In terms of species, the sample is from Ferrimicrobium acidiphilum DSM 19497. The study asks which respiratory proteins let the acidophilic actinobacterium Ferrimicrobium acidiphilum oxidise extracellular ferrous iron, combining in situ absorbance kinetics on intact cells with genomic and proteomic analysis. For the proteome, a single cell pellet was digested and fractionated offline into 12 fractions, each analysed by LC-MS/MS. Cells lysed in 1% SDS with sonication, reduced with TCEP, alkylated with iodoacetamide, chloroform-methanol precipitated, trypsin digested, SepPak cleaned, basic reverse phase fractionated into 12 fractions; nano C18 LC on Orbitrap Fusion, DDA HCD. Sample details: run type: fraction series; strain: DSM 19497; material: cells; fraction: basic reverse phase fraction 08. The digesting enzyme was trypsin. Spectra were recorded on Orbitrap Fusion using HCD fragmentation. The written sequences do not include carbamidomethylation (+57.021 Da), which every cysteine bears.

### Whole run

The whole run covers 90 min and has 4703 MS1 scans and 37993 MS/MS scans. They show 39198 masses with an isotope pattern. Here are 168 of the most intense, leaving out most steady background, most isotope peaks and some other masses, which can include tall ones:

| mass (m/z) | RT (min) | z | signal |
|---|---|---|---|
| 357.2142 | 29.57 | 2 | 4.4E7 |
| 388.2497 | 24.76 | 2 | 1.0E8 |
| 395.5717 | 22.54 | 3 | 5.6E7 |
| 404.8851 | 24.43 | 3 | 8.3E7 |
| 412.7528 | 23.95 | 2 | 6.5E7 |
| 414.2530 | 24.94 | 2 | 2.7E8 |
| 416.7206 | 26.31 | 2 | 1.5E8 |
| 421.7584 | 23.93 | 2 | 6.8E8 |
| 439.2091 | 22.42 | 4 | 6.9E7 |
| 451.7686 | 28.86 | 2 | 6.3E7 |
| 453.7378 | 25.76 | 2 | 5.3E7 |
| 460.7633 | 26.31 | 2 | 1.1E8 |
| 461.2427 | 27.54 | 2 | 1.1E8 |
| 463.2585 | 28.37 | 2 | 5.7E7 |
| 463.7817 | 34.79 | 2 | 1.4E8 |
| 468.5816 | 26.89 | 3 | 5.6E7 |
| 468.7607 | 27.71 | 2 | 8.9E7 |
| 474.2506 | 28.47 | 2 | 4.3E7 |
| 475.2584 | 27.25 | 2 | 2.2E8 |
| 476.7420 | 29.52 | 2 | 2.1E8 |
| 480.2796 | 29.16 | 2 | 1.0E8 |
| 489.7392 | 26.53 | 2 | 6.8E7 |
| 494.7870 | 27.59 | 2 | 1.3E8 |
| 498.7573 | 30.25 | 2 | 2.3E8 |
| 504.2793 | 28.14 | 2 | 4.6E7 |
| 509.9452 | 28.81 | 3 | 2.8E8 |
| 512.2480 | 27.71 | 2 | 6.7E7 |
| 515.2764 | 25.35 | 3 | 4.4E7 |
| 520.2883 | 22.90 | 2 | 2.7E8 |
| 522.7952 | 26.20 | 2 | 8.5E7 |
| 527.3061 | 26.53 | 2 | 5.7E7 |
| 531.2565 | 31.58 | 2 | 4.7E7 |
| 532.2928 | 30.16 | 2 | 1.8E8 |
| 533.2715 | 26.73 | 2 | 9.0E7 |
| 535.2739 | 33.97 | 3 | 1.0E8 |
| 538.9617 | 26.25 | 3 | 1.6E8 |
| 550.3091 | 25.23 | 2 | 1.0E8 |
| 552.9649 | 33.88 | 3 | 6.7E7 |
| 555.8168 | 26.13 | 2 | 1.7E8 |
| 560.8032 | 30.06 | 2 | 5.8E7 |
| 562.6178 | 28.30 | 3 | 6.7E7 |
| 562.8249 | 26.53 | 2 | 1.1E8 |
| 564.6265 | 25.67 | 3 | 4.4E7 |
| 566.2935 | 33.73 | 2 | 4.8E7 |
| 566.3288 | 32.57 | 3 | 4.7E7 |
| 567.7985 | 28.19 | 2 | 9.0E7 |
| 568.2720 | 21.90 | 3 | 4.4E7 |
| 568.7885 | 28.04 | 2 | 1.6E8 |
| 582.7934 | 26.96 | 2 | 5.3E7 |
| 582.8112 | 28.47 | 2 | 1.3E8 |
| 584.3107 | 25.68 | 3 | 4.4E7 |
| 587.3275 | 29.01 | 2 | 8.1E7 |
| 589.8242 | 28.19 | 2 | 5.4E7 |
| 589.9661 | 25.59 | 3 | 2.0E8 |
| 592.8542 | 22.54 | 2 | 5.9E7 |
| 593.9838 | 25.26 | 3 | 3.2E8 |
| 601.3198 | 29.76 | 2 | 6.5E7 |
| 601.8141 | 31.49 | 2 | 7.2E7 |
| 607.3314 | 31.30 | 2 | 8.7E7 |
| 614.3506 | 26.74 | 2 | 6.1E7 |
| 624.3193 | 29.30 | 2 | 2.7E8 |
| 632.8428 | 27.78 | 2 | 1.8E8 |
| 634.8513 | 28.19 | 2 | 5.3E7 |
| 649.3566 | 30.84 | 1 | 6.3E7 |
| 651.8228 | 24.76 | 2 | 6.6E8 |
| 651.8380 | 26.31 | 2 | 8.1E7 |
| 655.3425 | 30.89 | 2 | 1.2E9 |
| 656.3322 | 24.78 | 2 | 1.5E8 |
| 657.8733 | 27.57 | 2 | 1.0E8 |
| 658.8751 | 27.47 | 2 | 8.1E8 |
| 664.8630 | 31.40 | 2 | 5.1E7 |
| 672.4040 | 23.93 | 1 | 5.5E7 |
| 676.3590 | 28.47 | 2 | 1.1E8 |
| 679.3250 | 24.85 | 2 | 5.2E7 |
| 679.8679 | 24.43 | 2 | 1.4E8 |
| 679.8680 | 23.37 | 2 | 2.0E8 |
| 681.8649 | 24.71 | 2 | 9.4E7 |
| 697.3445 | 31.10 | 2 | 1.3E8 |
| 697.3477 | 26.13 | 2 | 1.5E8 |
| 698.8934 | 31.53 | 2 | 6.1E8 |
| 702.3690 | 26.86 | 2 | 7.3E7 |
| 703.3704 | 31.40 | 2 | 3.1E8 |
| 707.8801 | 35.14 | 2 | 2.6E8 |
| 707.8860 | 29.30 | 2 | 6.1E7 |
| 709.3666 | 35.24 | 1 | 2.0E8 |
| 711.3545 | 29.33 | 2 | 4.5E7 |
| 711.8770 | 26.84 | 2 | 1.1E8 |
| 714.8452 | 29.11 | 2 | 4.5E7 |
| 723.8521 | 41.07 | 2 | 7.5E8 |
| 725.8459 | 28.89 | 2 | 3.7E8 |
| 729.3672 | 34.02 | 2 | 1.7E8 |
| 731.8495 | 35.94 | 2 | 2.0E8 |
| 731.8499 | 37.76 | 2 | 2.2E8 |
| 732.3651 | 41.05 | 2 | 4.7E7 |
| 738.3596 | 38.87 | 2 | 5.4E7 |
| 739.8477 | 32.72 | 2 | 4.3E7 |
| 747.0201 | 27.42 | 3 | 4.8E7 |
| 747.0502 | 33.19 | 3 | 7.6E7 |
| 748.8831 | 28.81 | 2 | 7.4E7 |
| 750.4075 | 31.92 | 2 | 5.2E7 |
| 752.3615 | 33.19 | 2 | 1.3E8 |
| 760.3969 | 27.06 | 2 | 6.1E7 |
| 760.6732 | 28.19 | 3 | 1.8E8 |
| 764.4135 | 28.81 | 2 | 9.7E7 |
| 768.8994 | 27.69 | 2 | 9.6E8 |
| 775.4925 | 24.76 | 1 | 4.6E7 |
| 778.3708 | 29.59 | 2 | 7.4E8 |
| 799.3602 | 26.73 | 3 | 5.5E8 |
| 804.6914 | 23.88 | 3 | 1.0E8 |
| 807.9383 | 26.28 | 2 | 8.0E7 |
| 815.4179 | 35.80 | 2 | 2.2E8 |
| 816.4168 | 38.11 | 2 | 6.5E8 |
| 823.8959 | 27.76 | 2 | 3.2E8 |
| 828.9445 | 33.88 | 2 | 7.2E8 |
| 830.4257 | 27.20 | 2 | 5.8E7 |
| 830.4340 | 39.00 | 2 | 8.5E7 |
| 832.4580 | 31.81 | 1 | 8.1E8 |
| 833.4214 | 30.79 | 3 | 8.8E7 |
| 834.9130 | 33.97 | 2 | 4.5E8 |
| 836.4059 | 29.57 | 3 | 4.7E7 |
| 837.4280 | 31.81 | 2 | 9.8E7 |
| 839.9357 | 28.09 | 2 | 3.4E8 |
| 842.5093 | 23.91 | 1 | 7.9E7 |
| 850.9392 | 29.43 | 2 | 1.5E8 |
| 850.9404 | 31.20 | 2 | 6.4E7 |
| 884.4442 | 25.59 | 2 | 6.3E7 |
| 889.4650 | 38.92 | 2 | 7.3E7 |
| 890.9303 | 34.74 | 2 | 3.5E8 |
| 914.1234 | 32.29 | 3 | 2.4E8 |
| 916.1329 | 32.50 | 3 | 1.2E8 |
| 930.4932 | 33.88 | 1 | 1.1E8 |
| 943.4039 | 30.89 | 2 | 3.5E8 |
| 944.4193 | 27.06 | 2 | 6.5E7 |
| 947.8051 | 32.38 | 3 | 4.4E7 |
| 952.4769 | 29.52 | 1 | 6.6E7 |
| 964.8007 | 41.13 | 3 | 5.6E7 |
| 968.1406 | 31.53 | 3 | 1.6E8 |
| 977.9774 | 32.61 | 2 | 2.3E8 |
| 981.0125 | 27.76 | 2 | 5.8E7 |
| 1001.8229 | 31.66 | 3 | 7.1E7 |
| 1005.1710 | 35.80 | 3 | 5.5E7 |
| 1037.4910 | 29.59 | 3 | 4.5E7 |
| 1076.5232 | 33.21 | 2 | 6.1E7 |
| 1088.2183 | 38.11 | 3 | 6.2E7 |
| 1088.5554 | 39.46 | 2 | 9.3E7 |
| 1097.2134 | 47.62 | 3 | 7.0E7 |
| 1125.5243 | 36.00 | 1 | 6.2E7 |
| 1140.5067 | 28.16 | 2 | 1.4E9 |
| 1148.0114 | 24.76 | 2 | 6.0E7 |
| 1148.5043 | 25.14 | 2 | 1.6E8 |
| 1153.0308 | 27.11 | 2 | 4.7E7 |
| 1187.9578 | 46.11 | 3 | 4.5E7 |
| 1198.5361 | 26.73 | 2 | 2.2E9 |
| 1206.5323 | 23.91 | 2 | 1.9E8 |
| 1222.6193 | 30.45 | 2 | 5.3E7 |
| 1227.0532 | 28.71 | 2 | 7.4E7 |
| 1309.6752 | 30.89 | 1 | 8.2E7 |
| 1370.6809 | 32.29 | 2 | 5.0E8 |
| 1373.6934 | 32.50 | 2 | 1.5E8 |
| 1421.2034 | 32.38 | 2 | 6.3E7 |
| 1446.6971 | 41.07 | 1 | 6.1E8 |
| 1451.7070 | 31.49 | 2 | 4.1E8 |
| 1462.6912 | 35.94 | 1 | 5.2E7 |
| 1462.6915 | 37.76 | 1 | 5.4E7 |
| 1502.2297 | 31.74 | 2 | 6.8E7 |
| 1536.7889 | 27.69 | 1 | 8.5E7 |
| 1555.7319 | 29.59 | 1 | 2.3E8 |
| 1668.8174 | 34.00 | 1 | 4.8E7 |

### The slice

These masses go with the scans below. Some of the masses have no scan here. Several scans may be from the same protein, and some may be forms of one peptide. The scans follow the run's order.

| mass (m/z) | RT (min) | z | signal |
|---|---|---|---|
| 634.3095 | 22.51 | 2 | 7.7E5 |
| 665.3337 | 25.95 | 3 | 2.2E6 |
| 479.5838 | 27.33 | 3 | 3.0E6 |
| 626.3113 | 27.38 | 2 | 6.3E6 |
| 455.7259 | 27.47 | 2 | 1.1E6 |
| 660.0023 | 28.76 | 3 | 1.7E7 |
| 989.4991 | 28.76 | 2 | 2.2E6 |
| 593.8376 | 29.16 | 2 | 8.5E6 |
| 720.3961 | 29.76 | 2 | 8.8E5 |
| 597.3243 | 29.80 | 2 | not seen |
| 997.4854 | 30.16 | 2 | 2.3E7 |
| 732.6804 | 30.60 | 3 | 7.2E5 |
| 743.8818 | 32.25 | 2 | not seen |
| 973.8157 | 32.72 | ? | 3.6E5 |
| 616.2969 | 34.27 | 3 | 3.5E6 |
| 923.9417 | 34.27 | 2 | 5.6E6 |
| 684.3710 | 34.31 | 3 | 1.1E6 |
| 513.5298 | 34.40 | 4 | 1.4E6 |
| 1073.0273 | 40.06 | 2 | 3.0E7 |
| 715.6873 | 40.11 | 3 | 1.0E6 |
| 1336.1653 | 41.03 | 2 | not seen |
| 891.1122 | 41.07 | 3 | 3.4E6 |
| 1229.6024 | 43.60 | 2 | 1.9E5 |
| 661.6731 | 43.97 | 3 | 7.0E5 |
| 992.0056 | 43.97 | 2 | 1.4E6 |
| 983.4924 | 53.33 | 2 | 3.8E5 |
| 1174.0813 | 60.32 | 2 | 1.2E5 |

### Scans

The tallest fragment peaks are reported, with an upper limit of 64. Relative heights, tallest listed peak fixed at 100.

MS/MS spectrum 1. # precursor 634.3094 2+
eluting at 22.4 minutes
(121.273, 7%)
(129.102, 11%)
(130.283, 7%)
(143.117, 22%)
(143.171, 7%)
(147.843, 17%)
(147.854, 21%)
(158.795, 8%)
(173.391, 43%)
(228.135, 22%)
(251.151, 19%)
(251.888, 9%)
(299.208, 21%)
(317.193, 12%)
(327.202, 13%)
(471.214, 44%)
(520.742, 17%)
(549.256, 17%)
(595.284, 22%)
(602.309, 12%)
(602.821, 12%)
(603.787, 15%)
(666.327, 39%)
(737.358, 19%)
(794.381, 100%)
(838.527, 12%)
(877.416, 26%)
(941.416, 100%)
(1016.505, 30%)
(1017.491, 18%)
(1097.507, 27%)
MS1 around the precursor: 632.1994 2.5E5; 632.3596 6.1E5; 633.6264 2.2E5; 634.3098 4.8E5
Ranked matches:
  AVGVM(ox)GAAYDAAR, firm, 99%
Protein: Acyl-CoA dehydrogenase (mmgC2, A0A0D8FX33)
Labelled peaks:
- 143.117: a2
- 228.135: b3
- 299.208: a4
- 317.193: y3
- 327.202: b4
- 471.214: y9^2+
- 520.742: y10^2+
- 549.256: y11^2+
- 595.284: y5
- 602.309: p-CH4SO^2+
- 666.327: y6
- 737.358: y7
- 794.381: y8
- 877.416: y9-CH4SO
- 941.416: y9
- 1097.507: y11

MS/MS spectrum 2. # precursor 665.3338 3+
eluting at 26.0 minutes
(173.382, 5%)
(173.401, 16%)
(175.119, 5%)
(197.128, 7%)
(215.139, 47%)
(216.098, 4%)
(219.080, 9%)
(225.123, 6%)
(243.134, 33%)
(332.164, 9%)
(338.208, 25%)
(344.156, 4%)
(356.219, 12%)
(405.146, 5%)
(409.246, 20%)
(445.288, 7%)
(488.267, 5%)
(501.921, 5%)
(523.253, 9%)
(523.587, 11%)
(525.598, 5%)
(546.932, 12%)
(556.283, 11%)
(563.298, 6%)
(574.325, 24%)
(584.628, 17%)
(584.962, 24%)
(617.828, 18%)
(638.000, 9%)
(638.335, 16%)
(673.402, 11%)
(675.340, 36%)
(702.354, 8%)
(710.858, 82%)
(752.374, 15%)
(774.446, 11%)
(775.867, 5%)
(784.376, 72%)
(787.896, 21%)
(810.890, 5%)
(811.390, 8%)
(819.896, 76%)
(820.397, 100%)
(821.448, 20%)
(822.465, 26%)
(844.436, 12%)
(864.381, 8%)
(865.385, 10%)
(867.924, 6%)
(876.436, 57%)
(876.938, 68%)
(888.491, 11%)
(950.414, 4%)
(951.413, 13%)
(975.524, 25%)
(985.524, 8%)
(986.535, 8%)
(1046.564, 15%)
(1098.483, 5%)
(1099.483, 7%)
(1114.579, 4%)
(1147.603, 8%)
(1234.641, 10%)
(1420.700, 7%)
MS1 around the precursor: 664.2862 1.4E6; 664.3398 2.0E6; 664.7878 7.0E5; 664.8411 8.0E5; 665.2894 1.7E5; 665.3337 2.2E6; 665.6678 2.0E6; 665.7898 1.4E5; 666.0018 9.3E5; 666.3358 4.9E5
Ranked matches:
  EILAM(ox)ADSTASNTVEAAKR, firm, 99%
Protein: Cell wall synthesis protein Wag31 (FEAC_18950, A0A0D8FTG4)
Labelled peaks:
- 175.119: y1
- 215.139: a2
- 216.098: int. NT
- 219.080: int. AM(ox)
- 225.123: b2-H2O
- 243.134: b2
- 332.164: int. LAM(ox)
- 338.208: b3-H2O
- 356.219: b3
- 405.146: int. AM(ox)AD
- 409.246: b4-H2O
- 445.288: y4
- 488.267: y9^2+
- 546.932: y16^3+
- 556.283: b5-H2O
- 574.325: y5
- 584.628: y17^3+
- 584.962: y17^3+ 13C
- 617.828: y12^2+
- 673.402: y6
- 675.340: y13^2+
- 710.858: y14^2+
- 752.374: y15-CH4SO^2+
- 774.446: y7
- 775.867: y15-NH3^2+
- 784.376: y15^2+
- 787.896: y16-CH4SO^2+
- 810.890: y16-H2O^2+
- 811.390: y16-NH3^2+
- 819.896: y16^2+
- 820.397: y16^2+ 13C
- 844.436: y17-CH4SO^2+
- 867.924: y17-NH3^2+
- 876.436: y17^2+
- 876.938: y17^2+ 13C
- 888.491: y8
- 975.524: y9
- 1046.564: y10
- 1147.603: y11
- 1234.641: y12
- 1420.700: y14

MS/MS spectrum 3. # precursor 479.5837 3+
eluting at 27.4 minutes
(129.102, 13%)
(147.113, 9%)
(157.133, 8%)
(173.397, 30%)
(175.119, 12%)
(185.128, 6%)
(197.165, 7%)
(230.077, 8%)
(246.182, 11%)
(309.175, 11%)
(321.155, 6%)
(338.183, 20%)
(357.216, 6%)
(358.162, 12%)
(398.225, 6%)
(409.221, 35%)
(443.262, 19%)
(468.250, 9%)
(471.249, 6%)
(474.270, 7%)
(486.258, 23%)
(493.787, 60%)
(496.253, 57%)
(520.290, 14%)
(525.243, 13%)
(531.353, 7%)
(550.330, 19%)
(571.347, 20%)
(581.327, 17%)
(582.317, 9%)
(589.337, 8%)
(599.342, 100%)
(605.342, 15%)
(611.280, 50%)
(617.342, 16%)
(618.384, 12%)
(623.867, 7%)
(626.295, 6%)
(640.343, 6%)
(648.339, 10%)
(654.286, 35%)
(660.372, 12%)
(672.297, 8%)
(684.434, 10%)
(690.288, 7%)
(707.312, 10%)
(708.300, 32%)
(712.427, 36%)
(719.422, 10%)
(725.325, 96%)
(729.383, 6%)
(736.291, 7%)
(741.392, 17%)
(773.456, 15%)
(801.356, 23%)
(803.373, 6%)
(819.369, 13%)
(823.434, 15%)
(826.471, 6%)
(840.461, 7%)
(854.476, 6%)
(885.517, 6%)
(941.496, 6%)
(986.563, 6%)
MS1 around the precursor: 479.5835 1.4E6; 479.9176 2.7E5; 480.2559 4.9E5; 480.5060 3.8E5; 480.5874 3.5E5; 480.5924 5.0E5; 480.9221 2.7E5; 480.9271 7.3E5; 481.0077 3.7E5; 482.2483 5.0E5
Ranked matches:
  KLDELINDSAYR, firm, 99%
Protein: Cell wall synthesis protein Wag31 (FEAC_18950, A0A0D8FTG4)
Labelled peaks:
- 175.119: y1
- 230.077: int. ND
- 321.155: y2-NH3
- 338.183: y2
- 357.216: b3
- 358.162: int. LDE
- 409.221: y3
- 468.250: b4-H2O
- 471.249: b8^2+
- 486.258: b4
- 496.253: y4
- 571.347: a5
- 581.327: b5-H2O
- 582.317: b5-NH3
- 599.342: b5
- 611.280: y5
- 684.434: a6
- 707.312: y6-H2O
- 708.300: y6-NH3
- 712.427: b6
- 725.325: y6
- 826.471: b7
- 941.496: b8
Likely also present: EQREEFLTSIRPGEVK, charge 4, m/z 480.26; its peaks: y1 147.113, y2 246.182, b5 672.297, b6 819.369, y8 885.517, y9 986.563

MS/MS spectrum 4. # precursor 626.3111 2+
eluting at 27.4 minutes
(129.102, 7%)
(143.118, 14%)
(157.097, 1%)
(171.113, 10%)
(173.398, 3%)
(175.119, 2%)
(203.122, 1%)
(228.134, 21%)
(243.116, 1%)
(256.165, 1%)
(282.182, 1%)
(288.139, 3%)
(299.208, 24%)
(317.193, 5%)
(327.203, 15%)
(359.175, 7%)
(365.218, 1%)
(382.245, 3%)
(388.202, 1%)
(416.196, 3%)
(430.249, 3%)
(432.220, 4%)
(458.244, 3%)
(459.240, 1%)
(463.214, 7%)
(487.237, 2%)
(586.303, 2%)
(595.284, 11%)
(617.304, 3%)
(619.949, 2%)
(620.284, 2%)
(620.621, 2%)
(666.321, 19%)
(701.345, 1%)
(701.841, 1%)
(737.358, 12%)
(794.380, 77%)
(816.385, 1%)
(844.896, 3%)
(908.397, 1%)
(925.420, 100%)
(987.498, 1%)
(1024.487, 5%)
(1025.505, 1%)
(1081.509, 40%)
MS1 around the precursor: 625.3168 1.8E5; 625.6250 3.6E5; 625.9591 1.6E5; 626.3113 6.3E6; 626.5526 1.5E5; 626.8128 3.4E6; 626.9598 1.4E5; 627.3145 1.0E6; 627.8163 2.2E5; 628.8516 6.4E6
Against scan 1, the neutral mass is about 16.00 Da lighter. Recurring here: that scan's b3, b4, y3, y5, y6, y7 and y8. Moved by the same mass, divided by the ion's charge: scan 1's y9 to 925.420, y9^2+ to 463.214, y11 to 1081.509.
Ranked matches:
  AVGVMGAAYDAAR, firm, 99%
Protein: Acyl-CoA dehydrogenase (mmgC2, A0A0D8FX33)
Labelled peaks:
- 129.102: int. VG-CO
- 143.118: a2
- 157.097: int. VG
- 171.113: b2
- 175.119: y1
- 228.134: b3
- 256.165: int. VGV
- 288.139: int. GVM
- 299.208: a4
- 317.193: y3
- 327.203: b4
- 359.175: int. VMGA
- 430.249: a5
- 432.220: y4
- 458.244: b5
- 463.214: y9^2+
- 586.303: b7
- 595.284: y5
- 617.304: p-H2O^2+
- 666.321: y6
- 737.358: y7
- 794.380: y8
- 908.397: y9-NH3
- 925.420: y9
- 1024.487: y10
- 1081.509: y11

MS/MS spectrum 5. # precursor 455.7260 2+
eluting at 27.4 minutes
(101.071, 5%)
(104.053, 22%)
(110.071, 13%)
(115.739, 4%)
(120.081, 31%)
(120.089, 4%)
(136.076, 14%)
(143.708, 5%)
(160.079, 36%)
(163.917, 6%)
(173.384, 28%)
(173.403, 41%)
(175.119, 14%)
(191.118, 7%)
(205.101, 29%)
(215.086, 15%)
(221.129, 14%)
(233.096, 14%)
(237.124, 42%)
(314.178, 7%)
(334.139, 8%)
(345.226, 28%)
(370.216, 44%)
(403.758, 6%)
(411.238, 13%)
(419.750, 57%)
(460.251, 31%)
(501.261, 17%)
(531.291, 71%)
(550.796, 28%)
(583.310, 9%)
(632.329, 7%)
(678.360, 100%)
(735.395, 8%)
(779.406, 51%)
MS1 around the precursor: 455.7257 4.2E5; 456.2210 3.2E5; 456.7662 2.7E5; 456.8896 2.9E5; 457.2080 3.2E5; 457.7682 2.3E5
Ranked matches:
  MTFADVAR, firm, 99%
Protein: Cell wall synthesis protein Wag31 (FEAC_18950, A0A0D8FTG4)
Labelled peaks:
- 104.053: immonium M
- 120.081: immonium F
- 175.119: y1
- 205.101: a2
- 215.086: b2-H2O
- 233.096: b2
- 334.139: int. FAD
- 345.226: y3
- 460.251: y4
- 531.291: y5
- 678.360: y6
- 779.406: y7

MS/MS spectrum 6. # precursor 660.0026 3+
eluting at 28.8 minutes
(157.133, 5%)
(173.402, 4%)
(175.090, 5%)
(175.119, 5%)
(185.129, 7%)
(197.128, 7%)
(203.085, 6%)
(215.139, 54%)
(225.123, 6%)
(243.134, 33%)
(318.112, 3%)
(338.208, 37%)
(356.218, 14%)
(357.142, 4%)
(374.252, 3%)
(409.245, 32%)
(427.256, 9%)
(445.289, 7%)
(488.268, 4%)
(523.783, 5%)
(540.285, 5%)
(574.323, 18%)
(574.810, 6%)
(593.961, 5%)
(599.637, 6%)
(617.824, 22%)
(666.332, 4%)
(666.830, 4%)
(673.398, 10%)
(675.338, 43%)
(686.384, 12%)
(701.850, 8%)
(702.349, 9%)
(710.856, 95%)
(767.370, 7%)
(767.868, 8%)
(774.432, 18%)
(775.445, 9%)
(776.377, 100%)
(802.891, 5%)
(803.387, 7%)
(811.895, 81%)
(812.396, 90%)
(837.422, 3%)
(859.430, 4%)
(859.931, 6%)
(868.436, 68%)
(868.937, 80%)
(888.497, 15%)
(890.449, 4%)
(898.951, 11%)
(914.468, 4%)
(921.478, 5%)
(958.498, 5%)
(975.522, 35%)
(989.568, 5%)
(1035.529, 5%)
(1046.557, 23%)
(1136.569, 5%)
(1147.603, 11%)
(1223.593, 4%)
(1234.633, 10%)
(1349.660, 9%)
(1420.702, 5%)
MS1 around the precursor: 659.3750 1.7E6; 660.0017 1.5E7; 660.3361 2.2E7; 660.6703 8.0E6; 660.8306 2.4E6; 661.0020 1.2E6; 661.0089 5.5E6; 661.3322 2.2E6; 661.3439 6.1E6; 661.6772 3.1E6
Against scan 2, this peptide measures about 15.99 Da lighter. The peaks in common include that scan's y9^2+, y10, y11, y12, y12^2+, y13^2+, y14 and y14^2+. Moved by the same mass, divided by the ion's charge: that scan's y15^2+ to 776.377, y16^2+ to 811.895, y17^2+ to 868.436.
Ranked matches:
  EILAMADSTASNTVEAAKR, firm, 99%
Protein: Cell wall synthesis protein Wag31 (FEAC_18950, A0A0D8FTG4)
Labelled peaks:
- 157.133: int. LA-CO
- 175.090: int. AM-CO
- 175.119: y1
- 185.129: int. LA
- 203.085: int. AM
- 215.139: a2
- 225.123: b2-H2O
- 243.134: b2
- 318.112: int. MAD
- 338.208: b3-H2O
- 356.218: b3
- 374.252: y3
- 409.245: b4-H2O
- 427.256: b4
- 445.289: y4
- 488.268: y9^2+
- 523.783: y10^2+
- 540.285: b5-H2O
- 617.824: y12^2+
- 666.332: y13-H2O^2+
- 666.830: y13-NH3^2+
- 673.398: y6
- 675.338: y13^2+
- 701.850: y14-H2O^2+
- 702.349: y14-NH3^2+
- 710.856: y14^2+
- 767.370: y15-H2O^2+
- 767.868: y15-NH3^2+
- 776.377: y15^2+
- 802.891: y16-H2O^2+
- 803.387: y16-NH3^2+
- 811.895: y16^2+
- 812.396: y16^2+ 13C
- 859.430: y17-H2O^2+
- 859.931: y17-NH3^2+
- 868.436: y17^2+
- 868.937: y17^2+ 13C
- 888.497: y8
- 958.498: y9-NH3
- 975.522: y9
- 1046.557: y10
- 1147.603: y11
- 1234.633: y12
- 1349.660: y13
- 1420.702: y14

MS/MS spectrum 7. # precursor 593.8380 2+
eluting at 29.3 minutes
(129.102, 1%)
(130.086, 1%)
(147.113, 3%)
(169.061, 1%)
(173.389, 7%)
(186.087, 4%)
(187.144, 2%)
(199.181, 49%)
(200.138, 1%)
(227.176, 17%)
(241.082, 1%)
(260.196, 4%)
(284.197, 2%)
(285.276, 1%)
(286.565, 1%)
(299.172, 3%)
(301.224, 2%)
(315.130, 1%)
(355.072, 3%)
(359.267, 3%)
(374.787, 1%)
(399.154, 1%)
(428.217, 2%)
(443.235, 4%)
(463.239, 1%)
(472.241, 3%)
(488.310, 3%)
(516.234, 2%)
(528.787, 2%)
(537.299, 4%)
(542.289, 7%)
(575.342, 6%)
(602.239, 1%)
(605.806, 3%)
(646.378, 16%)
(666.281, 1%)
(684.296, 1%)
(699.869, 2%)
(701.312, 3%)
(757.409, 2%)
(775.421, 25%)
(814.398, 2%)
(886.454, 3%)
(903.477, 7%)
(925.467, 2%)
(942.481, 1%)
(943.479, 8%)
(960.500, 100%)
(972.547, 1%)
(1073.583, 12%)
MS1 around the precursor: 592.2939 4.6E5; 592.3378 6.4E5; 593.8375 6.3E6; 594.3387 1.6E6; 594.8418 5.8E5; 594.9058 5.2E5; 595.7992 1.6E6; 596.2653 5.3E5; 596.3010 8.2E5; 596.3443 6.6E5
Ranked matches:
  LLGQEASEVLK, firm, 99%
Protein: Cell wall synthesis protein Wag31 (FEAC_18950, A0A0D8FTG4)
Labelled peaks:
- 129.102: y1-H2O
- 130.086: y1-NH3
- 147.113: y1
- 186.087: int. GQ
- 199.181: a2
- 227.176: b2
- 260.196: y2
- 284.197: b3
- 299.172: int. LGQ
- 315.130: int. GQE
- 359.267: y3
- 428.217: int. LGQE
- 443.235: y8-H2O^2+
- 472.241: y9-NH3^2+
- 488.310: y4
- 528.787: y10-NH3^2+
- 537.299: y10^2+
- 575.342: y5
- 646.378: y6
- 757.409: y7-H2O
- 775.421: y7
- 886.454: y8-NH3
- 903.477: y8
- 942.481: y9-H2O
- 943.479: y9-NH3
- 960.500: y9
- 1073.583: y10

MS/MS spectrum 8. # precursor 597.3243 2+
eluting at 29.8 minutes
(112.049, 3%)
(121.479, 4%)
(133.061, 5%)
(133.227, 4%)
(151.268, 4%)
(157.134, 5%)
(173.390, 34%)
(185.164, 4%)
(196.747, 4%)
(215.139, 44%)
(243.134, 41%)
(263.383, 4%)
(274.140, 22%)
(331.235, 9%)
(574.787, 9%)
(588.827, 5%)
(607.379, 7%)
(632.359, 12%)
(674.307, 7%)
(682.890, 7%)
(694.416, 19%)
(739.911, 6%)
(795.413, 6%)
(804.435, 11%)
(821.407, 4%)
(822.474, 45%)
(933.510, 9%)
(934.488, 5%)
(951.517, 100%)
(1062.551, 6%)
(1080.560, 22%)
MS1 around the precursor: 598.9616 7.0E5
Ranked matches:
  LEEGASYLALK, firm, 99%
Protein: 1-acyl-sn-glycerol-3-phosphate acyltransferase (plsC2, A0A0D8FSB2)
Labelled peaks:
- 215.139: a2
- 243.134: b2
- 331.235: y3
- 607.379: y5
- 694.416: y6
- 822.474: y8
- 933.510: y9-H2O
- 934.488: y9-NH3
- 951.517: y9
- 1062.551: y10-H2O
- 1080.560: y10

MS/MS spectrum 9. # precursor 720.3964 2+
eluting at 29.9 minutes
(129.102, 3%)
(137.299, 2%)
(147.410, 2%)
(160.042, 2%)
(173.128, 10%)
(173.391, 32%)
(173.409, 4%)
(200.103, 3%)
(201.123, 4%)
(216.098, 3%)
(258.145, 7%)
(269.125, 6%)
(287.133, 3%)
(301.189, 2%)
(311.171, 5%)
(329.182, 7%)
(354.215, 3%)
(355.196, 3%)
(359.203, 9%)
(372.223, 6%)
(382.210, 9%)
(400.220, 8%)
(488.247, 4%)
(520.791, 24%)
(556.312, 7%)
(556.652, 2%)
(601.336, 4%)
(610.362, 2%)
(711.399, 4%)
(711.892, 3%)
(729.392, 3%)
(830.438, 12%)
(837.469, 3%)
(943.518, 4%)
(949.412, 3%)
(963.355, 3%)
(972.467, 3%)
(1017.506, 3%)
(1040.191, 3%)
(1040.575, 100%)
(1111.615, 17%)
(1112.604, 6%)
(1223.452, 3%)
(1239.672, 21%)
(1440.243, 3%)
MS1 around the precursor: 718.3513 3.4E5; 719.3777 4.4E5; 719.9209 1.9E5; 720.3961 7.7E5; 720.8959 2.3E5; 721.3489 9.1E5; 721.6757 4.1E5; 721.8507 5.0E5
Ranked matches:
  SIGAAPITQLEPSR, firm, 99%
Protein: Molybdate ABC transporter periplasmic substrate-binding protein (FEAC_29540, A0A0D8FQA8)
Labelled peaks:
- 173.128: a2
- 200.103: int. GAA
- 201.123: b2
- 258.145: b3
- 301.189: a4
- 311.171: b4-H2O
- 329.182: b4
- 359.203: y3
- 372.223: a5
- 382.210: b5-H2O
- 400.220: b5
- 488.247: y4
- 520.791: y9^2+
- 556.312: y10^2+
- 601.336: y5
- 610.362: b7
- 711.399: b8
- 711.892: p-NH3^2+
- 729.392: y6
- 830.438: y7
- 943.518: y8
- 1040.575: y9
- 1111.615: y10
- 1239.672: y12

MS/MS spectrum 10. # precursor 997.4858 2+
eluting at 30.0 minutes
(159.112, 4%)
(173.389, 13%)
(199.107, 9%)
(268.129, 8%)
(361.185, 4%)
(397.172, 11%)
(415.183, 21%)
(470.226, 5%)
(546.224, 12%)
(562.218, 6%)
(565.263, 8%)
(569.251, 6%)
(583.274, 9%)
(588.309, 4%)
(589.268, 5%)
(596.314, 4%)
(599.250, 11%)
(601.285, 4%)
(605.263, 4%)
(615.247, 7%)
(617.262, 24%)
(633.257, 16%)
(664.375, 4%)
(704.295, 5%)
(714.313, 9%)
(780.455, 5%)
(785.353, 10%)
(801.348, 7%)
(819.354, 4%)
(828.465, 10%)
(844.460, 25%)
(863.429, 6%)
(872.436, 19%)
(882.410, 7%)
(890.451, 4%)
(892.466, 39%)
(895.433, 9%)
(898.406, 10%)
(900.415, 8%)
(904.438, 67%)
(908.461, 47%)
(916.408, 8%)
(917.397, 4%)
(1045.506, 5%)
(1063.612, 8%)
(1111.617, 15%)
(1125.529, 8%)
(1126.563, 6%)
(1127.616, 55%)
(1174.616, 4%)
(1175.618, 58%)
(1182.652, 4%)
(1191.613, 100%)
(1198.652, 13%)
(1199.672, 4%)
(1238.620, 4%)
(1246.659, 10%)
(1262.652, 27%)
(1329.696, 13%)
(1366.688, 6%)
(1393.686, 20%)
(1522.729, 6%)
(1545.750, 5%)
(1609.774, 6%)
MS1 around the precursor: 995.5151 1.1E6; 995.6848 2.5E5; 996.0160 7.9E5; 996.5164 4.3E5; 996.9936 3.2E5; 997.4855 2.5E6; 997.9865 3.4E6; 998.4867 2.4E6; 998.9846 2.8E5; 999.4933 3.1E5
Ranked matches: no reliable match

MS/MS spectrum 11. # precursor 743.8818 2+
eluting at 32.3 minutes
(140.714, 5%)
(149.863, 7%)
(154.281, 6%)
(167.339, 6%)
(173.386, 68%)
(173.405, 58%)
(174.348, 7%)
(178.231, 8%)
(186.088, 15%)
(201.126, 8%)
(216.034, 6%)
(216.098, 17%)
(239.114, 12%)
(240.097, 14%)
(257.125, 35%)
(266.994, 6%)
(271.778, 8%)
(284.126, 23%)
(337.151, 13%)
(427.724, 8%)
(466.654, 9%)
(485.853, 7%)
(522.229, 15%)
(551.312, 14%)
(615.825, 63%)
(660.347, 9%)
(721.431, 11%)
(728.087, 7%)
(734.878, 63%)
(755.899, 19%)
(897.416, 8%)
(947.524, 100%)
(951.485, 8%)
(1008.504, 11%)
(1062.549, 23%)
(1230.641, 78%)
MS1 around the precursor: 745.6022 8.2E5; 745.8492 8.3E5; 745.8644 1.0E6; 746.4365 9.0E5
Ranked matches:
  QGAPADPEAVSGFLK, good, 90%
Protein: Rod shape-determining protein MreB (mreB2, A0A0D8FV60)
Labelled peaks:
- 186.088: b2
- 239.114: b3-H2O
- 240.097: b3-NH3
- 257.125: b3
- 284.126: int. PAD
- 337.151: b4-NH3
- 522.229: b6-H2O
- 615.825: y12^2+
- 721.431: y7
- 734.878: p-H2O^2+
- 947.524: y9
- 1062.549: y10
- 1230.641: y12

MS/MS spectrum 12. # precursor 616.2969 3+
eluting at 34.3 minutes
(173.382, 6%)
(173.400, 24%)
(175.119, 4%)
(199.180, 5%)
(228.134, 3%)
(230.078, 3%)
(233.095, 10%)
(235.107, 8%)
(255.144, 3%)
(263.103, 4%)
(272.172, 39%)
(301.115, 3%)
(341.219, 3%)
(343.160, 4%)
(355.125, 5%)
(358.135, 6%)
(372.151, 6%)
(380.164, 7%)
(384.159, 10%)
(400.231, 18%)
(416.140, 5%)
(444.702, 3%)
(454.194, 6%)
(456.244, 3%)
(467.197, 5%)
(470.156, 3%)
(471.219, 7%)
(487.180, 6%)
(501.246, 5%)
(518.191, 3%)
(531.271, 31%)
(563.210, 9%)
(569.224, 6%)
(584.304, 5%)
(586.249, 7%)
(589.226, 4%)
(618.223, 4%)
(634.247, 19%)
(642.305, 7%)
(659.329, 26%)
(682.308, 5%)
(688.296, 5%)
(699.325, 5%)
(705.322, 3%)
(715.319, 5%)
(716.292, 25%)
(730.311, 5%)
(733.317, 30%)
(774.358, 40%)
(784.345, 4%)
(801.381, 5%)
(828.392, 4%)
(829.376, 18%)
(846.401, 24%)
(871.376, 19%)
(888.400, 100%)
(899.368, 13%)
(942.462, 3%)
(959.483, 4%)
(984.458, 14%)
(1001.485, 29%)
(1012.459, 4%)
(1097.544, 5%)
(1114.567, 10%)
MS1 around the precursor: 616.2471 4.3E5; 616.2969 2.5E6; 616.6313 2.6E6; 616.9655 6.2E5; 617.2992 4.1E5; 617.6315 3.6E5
Ranked matches:
  FDDNAAVLINDQMQPR, firm, 99%
Protein: Large ribosomal subunit protein uL14 (rplN, A0A0D8FYR2)
Labelled peaks:
- 175.119: y1
- 228.134: int. IN
- 230.078: int. DN
- 235.107: a2
- 255.144: y2-NH3
- 263.103: b2
- 272.172: y2
- 301.115: int. DNA
- 341.219: int. LIN
- 343.160: int. IND
- 358.135: int. NDQ
- 372.151: int. DNAA
- 400.231: y3
- 416.140: int. DDNA
- 444.702: y7^2+
- 456.244: int. LIND
- 471.219: int. INDQ
- 501.246: y8^2+
- 531.271: y4
- 563.210: b5
- 634.247: b6
- 642.305: y5-NH3
- 659.329: y5
- 705.322: a7
- 716.292: b7-NH3
- 733.317: b7
- 774.358: y6
- 828.392: b8-H2O
- 829.376: b8-NH3
- 846.401: b8
- 871.376: y7-NH3
- 888.400: y7
- 942.462: b9-NH3
- 959.483: b9
- 984.458: y8-NH3
- 1001.485: y8
- 1097.544: y9-NH3
- 1114.567: y9

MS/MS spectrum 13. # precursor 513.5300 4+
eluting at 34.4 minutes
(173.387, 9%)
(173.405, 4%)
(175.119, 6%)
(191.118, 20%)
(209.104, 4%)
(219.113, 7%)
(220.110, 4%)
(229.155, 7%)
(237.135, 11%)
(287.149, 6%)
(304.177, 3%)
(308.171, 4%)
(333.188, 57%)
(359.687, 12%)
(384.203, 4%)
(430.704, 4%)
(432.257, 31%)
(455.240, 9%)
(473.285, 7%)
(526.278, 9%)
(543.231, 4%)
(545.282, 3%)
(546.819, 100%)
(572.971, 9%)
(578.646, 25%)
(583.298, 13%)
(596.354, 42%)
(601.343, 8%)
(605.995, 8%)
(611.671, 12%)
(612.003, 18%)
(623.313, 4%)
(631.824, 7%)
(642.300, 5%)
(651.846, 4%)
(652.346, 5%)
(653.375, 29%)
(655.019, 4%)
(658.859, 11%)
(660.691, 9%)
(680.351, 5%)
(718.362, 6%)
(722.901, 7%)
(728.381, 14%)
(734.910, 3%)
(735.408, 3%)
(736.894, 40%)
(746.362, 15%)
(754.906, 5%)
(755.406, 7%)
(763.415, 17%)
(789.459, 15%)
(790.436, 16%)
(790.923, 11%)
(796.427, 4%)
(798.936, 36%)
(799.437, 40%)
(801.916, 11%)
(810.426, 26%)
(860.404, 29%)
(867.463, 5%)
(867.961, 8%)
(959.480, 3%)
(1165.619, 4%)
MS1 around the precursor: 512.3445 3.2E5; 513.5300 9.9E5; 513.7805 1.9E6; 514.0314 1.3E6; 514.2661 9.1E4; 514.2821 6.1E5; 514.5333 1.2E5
Ranked matches:
  AFVHAGYNVFRPIFVGTR, firm, 99%
Protein: Molybdate ABC transporter periplasmic substrate-binding protein (FEAC_29540, A0A0D8FQA8)
Labelled peaks:
- 175.119: y1
- 191.118: a2
- 209.104: int. HA
- 219.113: b2
- 237.135: int. VH
- 304.177: int. FR
- 308.171: int. VHA
- 333.188: y3
- 384.203: int. FVH
- 430.704: b8^2+
- 432.257: y4
- 455.240: b4
- 473.285: y8^2+
- 526.278: b5
- 546.819: y9^2+
- 578.646: y15^3+
- 583.298: b6
- 596.354: y10^2+
- 611.671: y16^3+
- 612.003: y16^3+ 13C
- 623.313: b11-NH3^2+
- 631.824: b11^2+
- 653.375: y11^2+
- 660.691: y17^3+
- 680.351: b12^2+
- 718.362: a7
- 728.381: b13-NH3^2+
- 734.910: y12^2+
- 735.408: y12^2+ 13C
- 736.894: b13^2+
- 746.362: b7
- 754.906: y13-NH3^2+
- 755.406: y13-NH3^2+ 13C
- 763.415: y13^2+
- 789.459: y7
- 798.936: y14^2+
- 799.437: y14^2+ 13C
- 801.916: b14-NH3^2+
- 810.426: b14^2+
- 860.404: b8
- 867.463: y15^2+
- 867.961: y15^2+ 13C
- 959.480: b9

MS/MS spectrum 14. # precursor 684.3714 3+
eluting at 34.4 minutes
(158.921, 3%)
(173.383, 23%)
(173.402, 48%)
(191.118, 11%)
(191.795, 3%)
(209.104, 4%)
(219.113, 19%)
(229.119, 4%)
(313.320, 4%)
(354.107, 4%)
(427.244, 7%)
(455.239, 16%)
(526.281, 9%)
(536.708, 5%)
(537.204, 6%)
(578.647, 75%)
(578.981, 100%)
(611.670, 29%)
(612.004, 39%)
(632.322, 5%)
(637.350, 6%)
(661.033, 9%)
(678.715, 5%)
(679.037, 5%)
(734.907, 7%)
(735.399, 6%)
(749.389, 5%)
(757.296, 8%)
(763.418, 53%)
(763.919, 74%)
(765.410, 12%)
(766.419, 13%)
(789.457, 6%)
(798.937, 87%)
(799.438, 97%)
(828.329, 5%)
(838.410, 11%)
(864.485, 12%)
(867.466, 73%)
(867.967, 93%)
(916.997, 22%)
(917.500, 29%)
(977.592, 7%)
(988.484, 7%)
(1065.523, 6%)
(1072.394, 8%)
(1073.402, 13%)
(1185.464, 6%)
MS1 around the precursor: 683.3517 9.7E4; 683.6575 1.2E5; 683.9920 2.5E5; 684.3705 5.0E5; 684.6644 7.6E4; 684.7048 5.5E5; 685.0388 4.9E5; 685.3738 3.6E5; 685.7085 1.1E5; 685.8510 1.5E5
The same neutral mass as scan 13, in a different charge state and at about the same time. Shared peaks include scan 13's b5, y7, y12^2+, y13^2+, y14^2+, y15^2+, y15^3+ and y16^3+.
Ranked matches:
  AFVHAGYNVFRPIFVGTR, good, 90%
Protein: Molybdate ABC transporter periplasmic substrate-binding protein (FEAC_29540, A0A0D8FQA8)
Labelled peaks:
- 191.118: a2
- 219.113: b2
- 427.244: a4
- 455.239: b4
- 526.281: b5
- 578.647: y15^3+
- 578.981: y15^3+ 13C
- 611.670: y16^3+
- 612.004: y16^3+ 13C
- 734.907: y12^2+
- 763.418: y13^2+
- 763.919: y13^2+ 13C
- 789.457: y7
- 798.937: y14^2+
- 799.438: y14^2+ 13C
- 867.466: y15^2+
- 867.967: y15^2+ 13C
- 916.997: y16^2+
- 917.500: y16^2+ 13C

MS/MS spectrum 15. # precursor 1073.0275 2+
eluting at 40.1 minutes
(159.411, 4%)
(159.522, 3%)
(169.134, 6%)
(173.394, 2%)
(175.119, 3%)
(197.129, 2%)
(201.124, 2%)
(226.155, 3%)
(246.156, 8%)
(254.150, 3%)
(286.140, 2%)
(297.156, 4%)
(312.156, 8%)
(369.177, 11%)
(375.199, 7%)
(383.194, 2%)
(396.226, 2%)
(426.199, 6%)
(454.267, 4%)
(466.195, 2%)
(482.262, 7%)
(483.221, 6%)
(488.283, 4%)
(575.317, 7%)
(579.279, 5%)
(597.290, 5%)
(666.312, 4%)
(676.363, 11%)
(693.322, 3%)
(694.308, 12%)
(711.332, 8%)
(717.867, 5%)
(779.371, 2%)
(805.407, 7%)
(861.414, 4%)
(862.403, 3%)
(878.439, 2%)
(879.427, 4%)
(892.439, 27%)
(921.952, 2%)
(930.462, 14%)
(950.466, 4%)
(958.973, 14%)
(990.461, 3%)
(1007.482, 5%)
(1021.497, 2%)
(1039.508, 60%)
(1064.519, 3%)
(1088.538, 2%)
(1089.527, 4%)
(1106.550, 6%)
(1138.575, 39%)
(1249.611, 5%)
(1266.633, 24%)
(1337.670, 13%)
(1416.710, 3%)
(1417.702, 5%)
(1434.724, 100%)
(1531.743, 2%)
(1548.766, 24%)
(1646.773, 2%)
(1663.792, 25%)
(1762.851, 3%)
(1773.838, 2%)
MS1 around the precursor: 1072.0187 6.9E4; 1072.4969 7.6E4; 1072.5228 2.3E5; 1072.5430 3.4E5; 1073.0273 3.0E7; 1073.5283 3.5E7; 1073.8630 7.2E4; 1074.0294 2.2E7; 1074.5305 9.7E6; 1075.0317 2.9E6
Ranked matches:
  DLGPVDNPAQVFSETSLEAR, firm, 99%
Protein: Molybdate ABC transporter periplasmic substrate-binding protein (FEAC_29540, A0A0D8FQA8)
Labelled peaks:
- 169.134: int. PV-CO
- 175.119: y1
- 197.129: int. PV
- 201.124: a2
- 246.156: y2
- 254.150: int. GPV
- 286.140: b3
- 297.156: int. PAQ
- 312.156: int. PVD
- 369.177: int. GPVD
- 375.199: y3
- 383.194: b4
- 396.226: int. PAQV
- 426.199: int. PVDN
- 454.267: a5
- 482.262: b5
- 488.283: y4
- 575.317: y5
- 579.279: b6-H2O
- 597.290: b6
- 676.363: y6
- 693.322: b7-H2O
- 694.308: b7-NH3
- 711.332: b7
- 717.867: y13^2+
- 805.407: y7
- 861.414: b9-H2O
- 862.403: b9-NH3
- 879.427: b9
- 892.439: y8
- 921.952: y17-NH3^2+
- 930.462: y17^2+
- 950.466: y18-NH3^2+
- 958.973: y18^2+
- 990.461: b10-NH3
- 1007.482: b10
- 1021.497: y9-H2O
- 1039.508: y9
- 1064.519: p-NH3^2+
- 1088.538: b11-H2O
- 1089.527: b11-NH3
- 1106.550: b11
- 1138.575: y10
- 1249.611: y11-NH3
- 1266.633: y11
- 1337.670: y12
- 1416.710: y13-H2O
- 1417.702: y13-NH3
- 1434.724: y13
- 1531.743: y14-NH3
- 1548.766: y14
- 1646.773: y15-NH3
- 1663.792: y15
- 1762.851: y16

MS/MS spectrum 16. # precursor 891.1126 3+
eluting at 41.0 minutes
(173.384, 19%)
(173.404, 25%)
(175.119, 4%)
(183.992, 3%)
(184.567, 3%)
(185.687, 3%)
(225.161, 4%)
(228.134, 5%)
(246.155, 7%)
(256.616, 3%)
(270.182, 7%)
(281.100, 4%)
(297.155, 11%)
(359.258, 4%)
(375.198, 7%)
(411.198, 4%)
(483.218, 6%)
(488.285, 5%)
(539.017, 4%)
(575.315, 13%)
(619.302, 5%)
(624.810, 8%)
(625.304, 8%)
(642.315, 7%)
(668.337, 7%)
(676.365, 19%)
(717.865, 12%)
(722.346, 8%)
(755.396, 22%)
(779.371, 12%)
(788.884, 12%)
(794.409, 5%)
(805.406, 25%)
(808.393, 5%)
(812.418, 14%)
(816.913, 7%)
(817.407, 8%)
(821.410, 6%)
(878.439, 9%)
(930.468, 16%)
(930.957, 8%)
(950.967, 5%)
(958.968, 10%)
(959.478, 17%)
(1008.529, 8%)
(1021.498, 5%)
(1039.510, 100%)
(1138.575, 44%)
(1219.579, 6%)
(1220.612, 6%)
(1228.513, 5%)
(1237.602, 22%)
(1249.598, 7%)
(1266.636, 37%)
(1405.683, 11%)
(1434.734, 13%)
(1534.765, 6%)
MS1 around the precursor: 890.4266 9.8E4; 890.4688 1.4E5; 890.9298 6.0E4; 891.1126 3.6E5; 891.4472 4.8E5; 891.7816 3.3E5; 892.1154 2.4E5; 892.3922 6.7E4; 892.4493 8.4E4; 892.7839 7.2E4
Relative to scan 15, the neutral mass is about 526.28 Da heavier. The peaks in common include scan 15's y7, y9, y10, y11, y13, y13^2+, y17^2+ and y18^2+. Shifted by that mass: scan 15's b3 to 812.418 (b8 here), b5 to 1008.529 (b10 here), b7 to 1237.602 (b12 here), b9 to 1405.683 (b14 here).
Ranked matches:
  GLVQQ(deam)DLGPVDNPAQVFSETSLEAR, tentative, 55%
  GLVQ(deam)QDLGPVDNPAQVFSETSLEAR, tentative, 45%
Protein: Molybdate ABC transporter periplasmic substrate-binding protein (FEAC_29540, A0A0D8FQA8)
Labelled peaks under the best match:
- 175.119: y1
- 228.134: int. VQ
- 246.155: y2
- 270.182: b3
- 297.155: int. PAQ
- 375.198: y3
- 411.198: int. NPAQ
- 488.285: y4
- 575.315: y5
- 624.810: y11-H2O^2+
- 625.304: y11-NH3^2+
- 642.315: b6
- 676.365: y6
- 717.865: y13^2+
- 755.396: b7
- 794.409: b8-H2O
- 805.406: y7
- 812.418: b8
- 930.468: y17^2+
- 958.968: y18^2+
- 959.478: y18^2+ 13C
- 1008.529: b10
- 1021.498: y9-H2O
- 1039.510: y9
- 1138.575: y10
- 1219.579: b12-H2O
- 1237.602: b12
- 1249.598: y11-NH3
- 1266.636: y11
- 1405.683: b14
- 1434.734: y13

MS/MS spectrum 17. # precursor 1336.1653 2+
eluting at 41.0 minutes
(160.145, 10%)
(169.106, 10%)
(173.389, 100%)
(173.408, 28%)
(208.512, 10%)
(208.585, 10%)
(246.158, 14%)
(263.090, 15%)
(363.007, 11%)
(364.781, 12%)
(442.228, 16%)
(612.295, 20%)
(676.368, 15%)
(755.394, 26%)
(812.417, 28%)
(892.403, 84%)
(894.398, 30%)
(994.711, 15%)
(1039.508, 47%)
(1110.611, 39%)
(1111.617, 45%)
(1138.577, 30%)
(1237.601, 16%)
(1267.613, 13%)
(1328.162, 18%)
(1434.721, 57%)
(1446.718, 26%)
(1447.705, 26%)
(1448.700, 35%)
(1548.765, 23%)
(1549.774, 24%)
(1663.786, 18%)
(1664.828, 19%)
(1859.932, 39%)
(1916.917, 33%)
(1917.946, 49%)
Ranked matches:
  GLVQQ(deam)DLGPVDNPAQVFSETSLEAR, tentative, 45%
  GLVQ(deam)QDLGPVDNPAQVFSETSLEAR, tentative, 40%
Protein: Molybdate ABC transporter periplasmic substrate-binding protein (FEAC_29540, A0A0D8FQA8)
Labelled peaks under the best match:
- 246.158: y2
- 676.368: y6
- 755.394: b7
- 812.417: b8
- 1039.508: y9
- 1138.577: y10
- 1237.601: b12
- 1434.721: y13
- 1548.765: y14
- 1549.774: y14 13C
- 1663.786: y15
- 1859.932: y17
- 1916.917: y18

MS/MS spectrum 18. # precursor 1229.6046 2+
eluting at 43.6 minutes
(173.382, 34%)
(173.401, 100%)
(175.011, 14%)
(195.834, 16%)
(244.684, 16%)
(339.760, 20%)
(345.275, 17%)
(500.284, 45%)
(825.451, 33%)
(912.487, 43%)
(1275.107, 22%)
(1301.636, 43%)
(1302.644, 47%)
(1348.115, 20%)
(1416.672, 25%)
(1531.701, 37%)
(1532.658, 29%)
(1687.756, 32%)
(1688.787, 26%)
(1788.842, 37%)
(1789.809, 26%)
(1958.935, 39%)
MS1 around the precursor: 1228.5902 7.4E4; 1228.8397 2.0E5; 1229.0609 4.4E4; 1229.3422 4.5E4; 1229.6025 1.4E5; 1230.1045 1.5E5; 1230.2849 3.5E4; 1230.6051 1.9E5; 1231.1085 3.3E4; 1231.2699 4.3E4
Ranked matches:
  EGSLLGLTGVDDPYESPLDPDLR, good, 90%
Protein: Adenylyl-sulfate kinase (cysC, A0A0D8FQN5)
Labelled peaks:
- 500.284: y4
- 825.451: y7
- 912.487: y8
- 1301.636: y11
- 1302.644: y11 13C
- 1416.672: y12
- 1531.701: y13
- 1788.842: y16
- 1958.935: b19

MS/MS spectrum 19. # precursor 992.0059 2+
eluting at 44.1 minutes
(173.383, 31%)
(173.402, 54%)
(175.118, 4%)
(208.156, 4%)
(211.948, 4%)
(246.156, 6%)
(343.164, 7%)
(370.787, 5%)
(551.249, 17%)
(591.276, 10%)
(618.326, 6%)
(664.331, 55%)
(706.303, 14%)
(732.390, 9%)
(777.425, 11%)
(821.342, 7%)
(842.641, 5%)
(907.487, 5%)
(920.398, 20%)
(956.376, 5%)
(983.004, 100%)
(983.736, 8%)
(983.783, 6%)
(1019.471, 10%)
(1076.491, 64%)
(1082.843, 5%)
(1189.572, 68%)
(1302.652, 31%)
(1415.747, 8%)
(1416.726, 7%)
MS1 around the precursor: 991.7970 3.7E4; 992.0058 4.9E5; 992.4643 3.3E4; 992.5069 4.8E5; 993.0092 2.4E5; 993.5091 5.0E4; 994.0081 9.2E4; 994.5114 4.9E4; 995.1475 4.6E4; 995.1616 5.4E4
Ranked matches:
  QPLDNLILGVVDDSEEAR, firm, 99%
Protein: Exodeoxyribonuclease III (xthA, A0A0D8FS58)
Labelled peaks:
- 175.118: y1
- 246.156: y2
- 343.164: int. LDN
- 551.249: b5-NH3
- 591.276: y5
- 664.331: b6-NH3
- 706.303: y6
- 777.425: b7-NH3
- 821.342: y7
- 920.398: y8
- 983.004: p-H2O^2+
- 1019.471: y9
- 1076.491: y10
- 1189.572: y11
- 1302.652: y12
- 1415.747: y13

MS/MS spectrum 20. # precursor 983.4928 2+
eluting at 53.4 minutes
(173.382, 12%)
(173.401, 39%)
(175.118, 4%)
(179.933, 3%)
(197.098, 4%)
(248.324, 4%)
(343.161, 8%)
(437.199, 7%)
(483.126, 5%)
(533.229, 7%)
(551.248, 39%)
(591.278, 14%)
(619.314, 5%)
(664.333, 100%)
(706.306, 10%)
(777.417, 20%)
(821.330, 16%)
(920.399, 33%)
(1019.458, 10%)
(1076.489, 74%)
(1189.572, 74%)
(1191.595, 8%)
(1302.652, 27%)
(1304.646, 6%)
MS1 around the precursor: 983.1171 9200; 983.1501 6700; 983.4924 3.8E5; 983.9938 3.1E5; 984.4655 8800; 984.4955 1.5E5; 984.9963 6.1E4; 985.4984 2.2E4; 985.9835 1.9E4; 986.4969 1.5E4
Against scan 19, the neutral mass is about 17.03 Da lighter. Shared peaks include that scan's y5, y6, y7, y8, y9, y10, y11 and y12.
Ranked matches:
  (pyro)-QPLDNLILGVVDDSEEAR, firm, 99%
Protein: Exodeoxyribonuclease III (xthA, A0A0D8FS58)
Labelled peaks:
- 175.118: y1
- 343.161: int. LDN
- 437.199: b4
- 551.248: b5
- 591.278: y5
- 664.333: b6
- 706.306: y6
- 777.417: b7
- 821.330: y7
- 920.399: y8
- 1019.458: y9
- 1076.489: y10
- 1189.572: y11
- 1302.652: y12

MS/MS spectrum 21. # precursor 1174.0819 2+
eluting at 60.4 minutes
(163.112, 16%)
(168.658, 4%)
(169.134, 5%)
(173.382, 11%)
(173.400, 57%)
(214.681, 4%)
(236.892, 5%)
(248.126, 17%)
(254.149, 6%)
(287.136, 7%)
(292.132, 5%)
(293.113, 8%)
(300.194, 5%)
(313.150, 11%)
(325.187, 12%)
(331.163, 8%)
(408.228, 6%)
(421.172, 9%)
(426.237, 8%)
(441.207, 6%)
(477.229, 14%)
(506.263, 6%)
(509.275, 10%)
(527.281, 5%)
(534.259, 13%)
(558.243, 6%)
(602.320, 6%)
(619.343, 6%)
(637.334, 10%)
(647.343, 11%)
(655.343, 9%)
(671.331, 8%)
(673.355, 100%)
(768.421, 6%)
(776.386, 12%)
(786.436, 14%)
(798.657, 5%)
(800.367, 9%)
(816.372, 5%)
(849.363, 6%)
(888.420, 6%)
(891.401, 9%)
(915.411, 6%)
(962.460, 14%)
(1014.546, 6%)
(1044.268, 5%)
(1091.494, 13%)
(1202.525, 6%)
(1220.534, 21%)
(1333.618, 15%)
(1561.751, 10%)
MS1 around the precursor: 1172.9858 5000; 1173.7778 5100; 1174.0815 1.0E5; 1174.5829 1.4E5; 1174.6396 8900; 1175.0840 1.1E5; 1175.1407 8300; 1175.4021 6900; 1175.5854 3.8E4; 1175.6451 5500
Ranked matches: no reliable match

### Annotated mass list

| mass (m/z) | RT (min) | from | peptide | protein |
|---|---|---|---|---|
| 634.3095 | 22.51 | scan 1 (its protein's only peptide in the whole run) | AVGVM(ox)GAAYDAAR | mmgC2 (rests on one peptide) |
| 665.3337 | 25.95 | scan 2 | EILAM(ox)ADSTASNTVEAAKR | Cell wall synthesis protein Wag31 (A0A0D8FTG4) |
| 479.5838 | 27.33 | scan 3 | KLDELINDSAYR | Cell wall synthesis protein Wag31 (A0A0D8FTG4) |
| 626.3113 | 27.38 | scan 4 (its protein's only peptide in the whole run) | AVGVMGAAYDAAR | mmgC2 (rests on one peptide) |
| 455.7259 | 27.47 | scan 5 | MTFADVAR | Cell wall synthesis protein Wag31 (A0A0D8FTG4) |
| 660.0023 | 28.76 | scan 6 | EILAMADSTASNTVEAAKR | Cell wall synthesis protein Wag31 (A0A0D8FTG4) |
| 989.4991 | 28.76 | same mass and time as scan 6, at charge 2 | EILAMADSTASNTVEAAKR | Cell wall synthesis protein Wag31 (A0A0D8FTG4) |
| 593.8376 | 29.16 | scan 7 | LLGQEASEVLK | Cell wall synthesis protein Wag31 (A0A0D8FTG4) |
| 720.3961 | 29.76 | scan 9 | SIGAAPITQLEPSR | Molybdate ABC transporter periplasmic substrate-binding protein (A0A0D8FQA8) |
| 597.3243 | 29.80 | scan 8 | LEEGASYLALK | plsC2 |
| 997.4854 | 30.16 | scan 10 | unknown | - |
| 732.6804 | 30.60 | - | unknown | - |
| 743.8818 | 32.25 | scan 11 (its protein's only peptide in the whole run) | QGAPADPEAVSGFLK | mreB2 (rests on one peptide) |
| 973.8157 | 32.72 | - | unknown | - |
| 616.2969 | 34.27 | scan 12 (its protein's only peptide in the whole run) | FDDNAAVLINDQMQPR | rplN (rests on one peptide) |
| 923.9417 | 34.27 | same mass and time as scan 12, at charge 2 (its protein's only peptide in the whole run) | FDDNAAVLINDQMQPR | rplN (rests on one peptide) |
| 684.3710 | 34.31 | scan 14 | AFVHAGYNVFRPIFVGTR | Molybdate ABC transporter periplasmic substrate-binding protein (A0A0D8FQA8) |
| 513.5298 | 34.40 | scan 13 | AFVHAGYNVFRPIFVGTR | Molybdate ABC transporter periplasmic substrate-binding protein (A0A0D8FQA8) |
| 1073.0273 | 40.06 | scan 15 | DLGPVDNPAQVFSETSLEAR | Molybdate ABC transporter periplasmic substrate-binding protein (A0A0D8FQA8) |
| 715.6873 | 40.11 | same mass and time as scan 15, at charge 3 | DLGPVDNPAQVFSETSLEAR | Molybdate ABC transporter periplasmic substrate-binding protein (A0A0D8FQA8) |
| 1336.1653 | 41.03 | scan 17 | GLVQQ(deam)DLGPVDNPAQVFSETSLEAR (site uncertain) | Molybdate ABC transporter periplasmic substrate-binding protein (A0A0D8FQA8) |
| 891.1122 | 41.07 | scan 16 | GLVQQ(deam)DLGPVDNPAQVFSETSLEAR (site uncertain) | Molybdate ABC transporter periplasmic substrate-binding protein (A0A0D8FQA8) |
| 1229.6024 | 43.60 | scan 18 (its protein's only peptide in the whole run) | EGSLLGLTGVDDPYESPLDPDLR | cysC (rests on one peptide) |
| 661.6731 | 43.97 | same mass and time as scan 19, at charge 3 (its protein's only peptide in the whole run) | QPLDNLILGVVDDSEEAR | xthA (rests on one peptide) |
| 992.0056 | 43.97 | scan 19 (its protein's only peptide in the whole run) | QPLDNLILGVVDDSEEAR | xthA (rests on one peptide) |
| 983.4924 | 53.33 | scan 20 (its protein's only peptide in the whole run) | (pyro)-QPLDNLILGVVDDSEEAR | xthA (rests on one peptide) |
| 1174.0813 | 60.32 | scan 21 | unknown | - |

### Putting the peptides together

- Scans 2, 3, 5, 6 and 7: 4 peptides of Cell wall synthesis protein Wag31 (FEAC_18950, A0A0D8FTG4). These scans cover residues 77-87, 150-168, 310-317 and 658-669 of its 735 residues.
- Scans 9, 13, 14, 15, 16 and 17: 4 peptides of Molybdate ABC transporter periplasmic substrate-binding protein (FEAC_29540, A0A0D8FQA8). These scans cover residues 77-90, 170-194 and 283-300 of its 309 residues.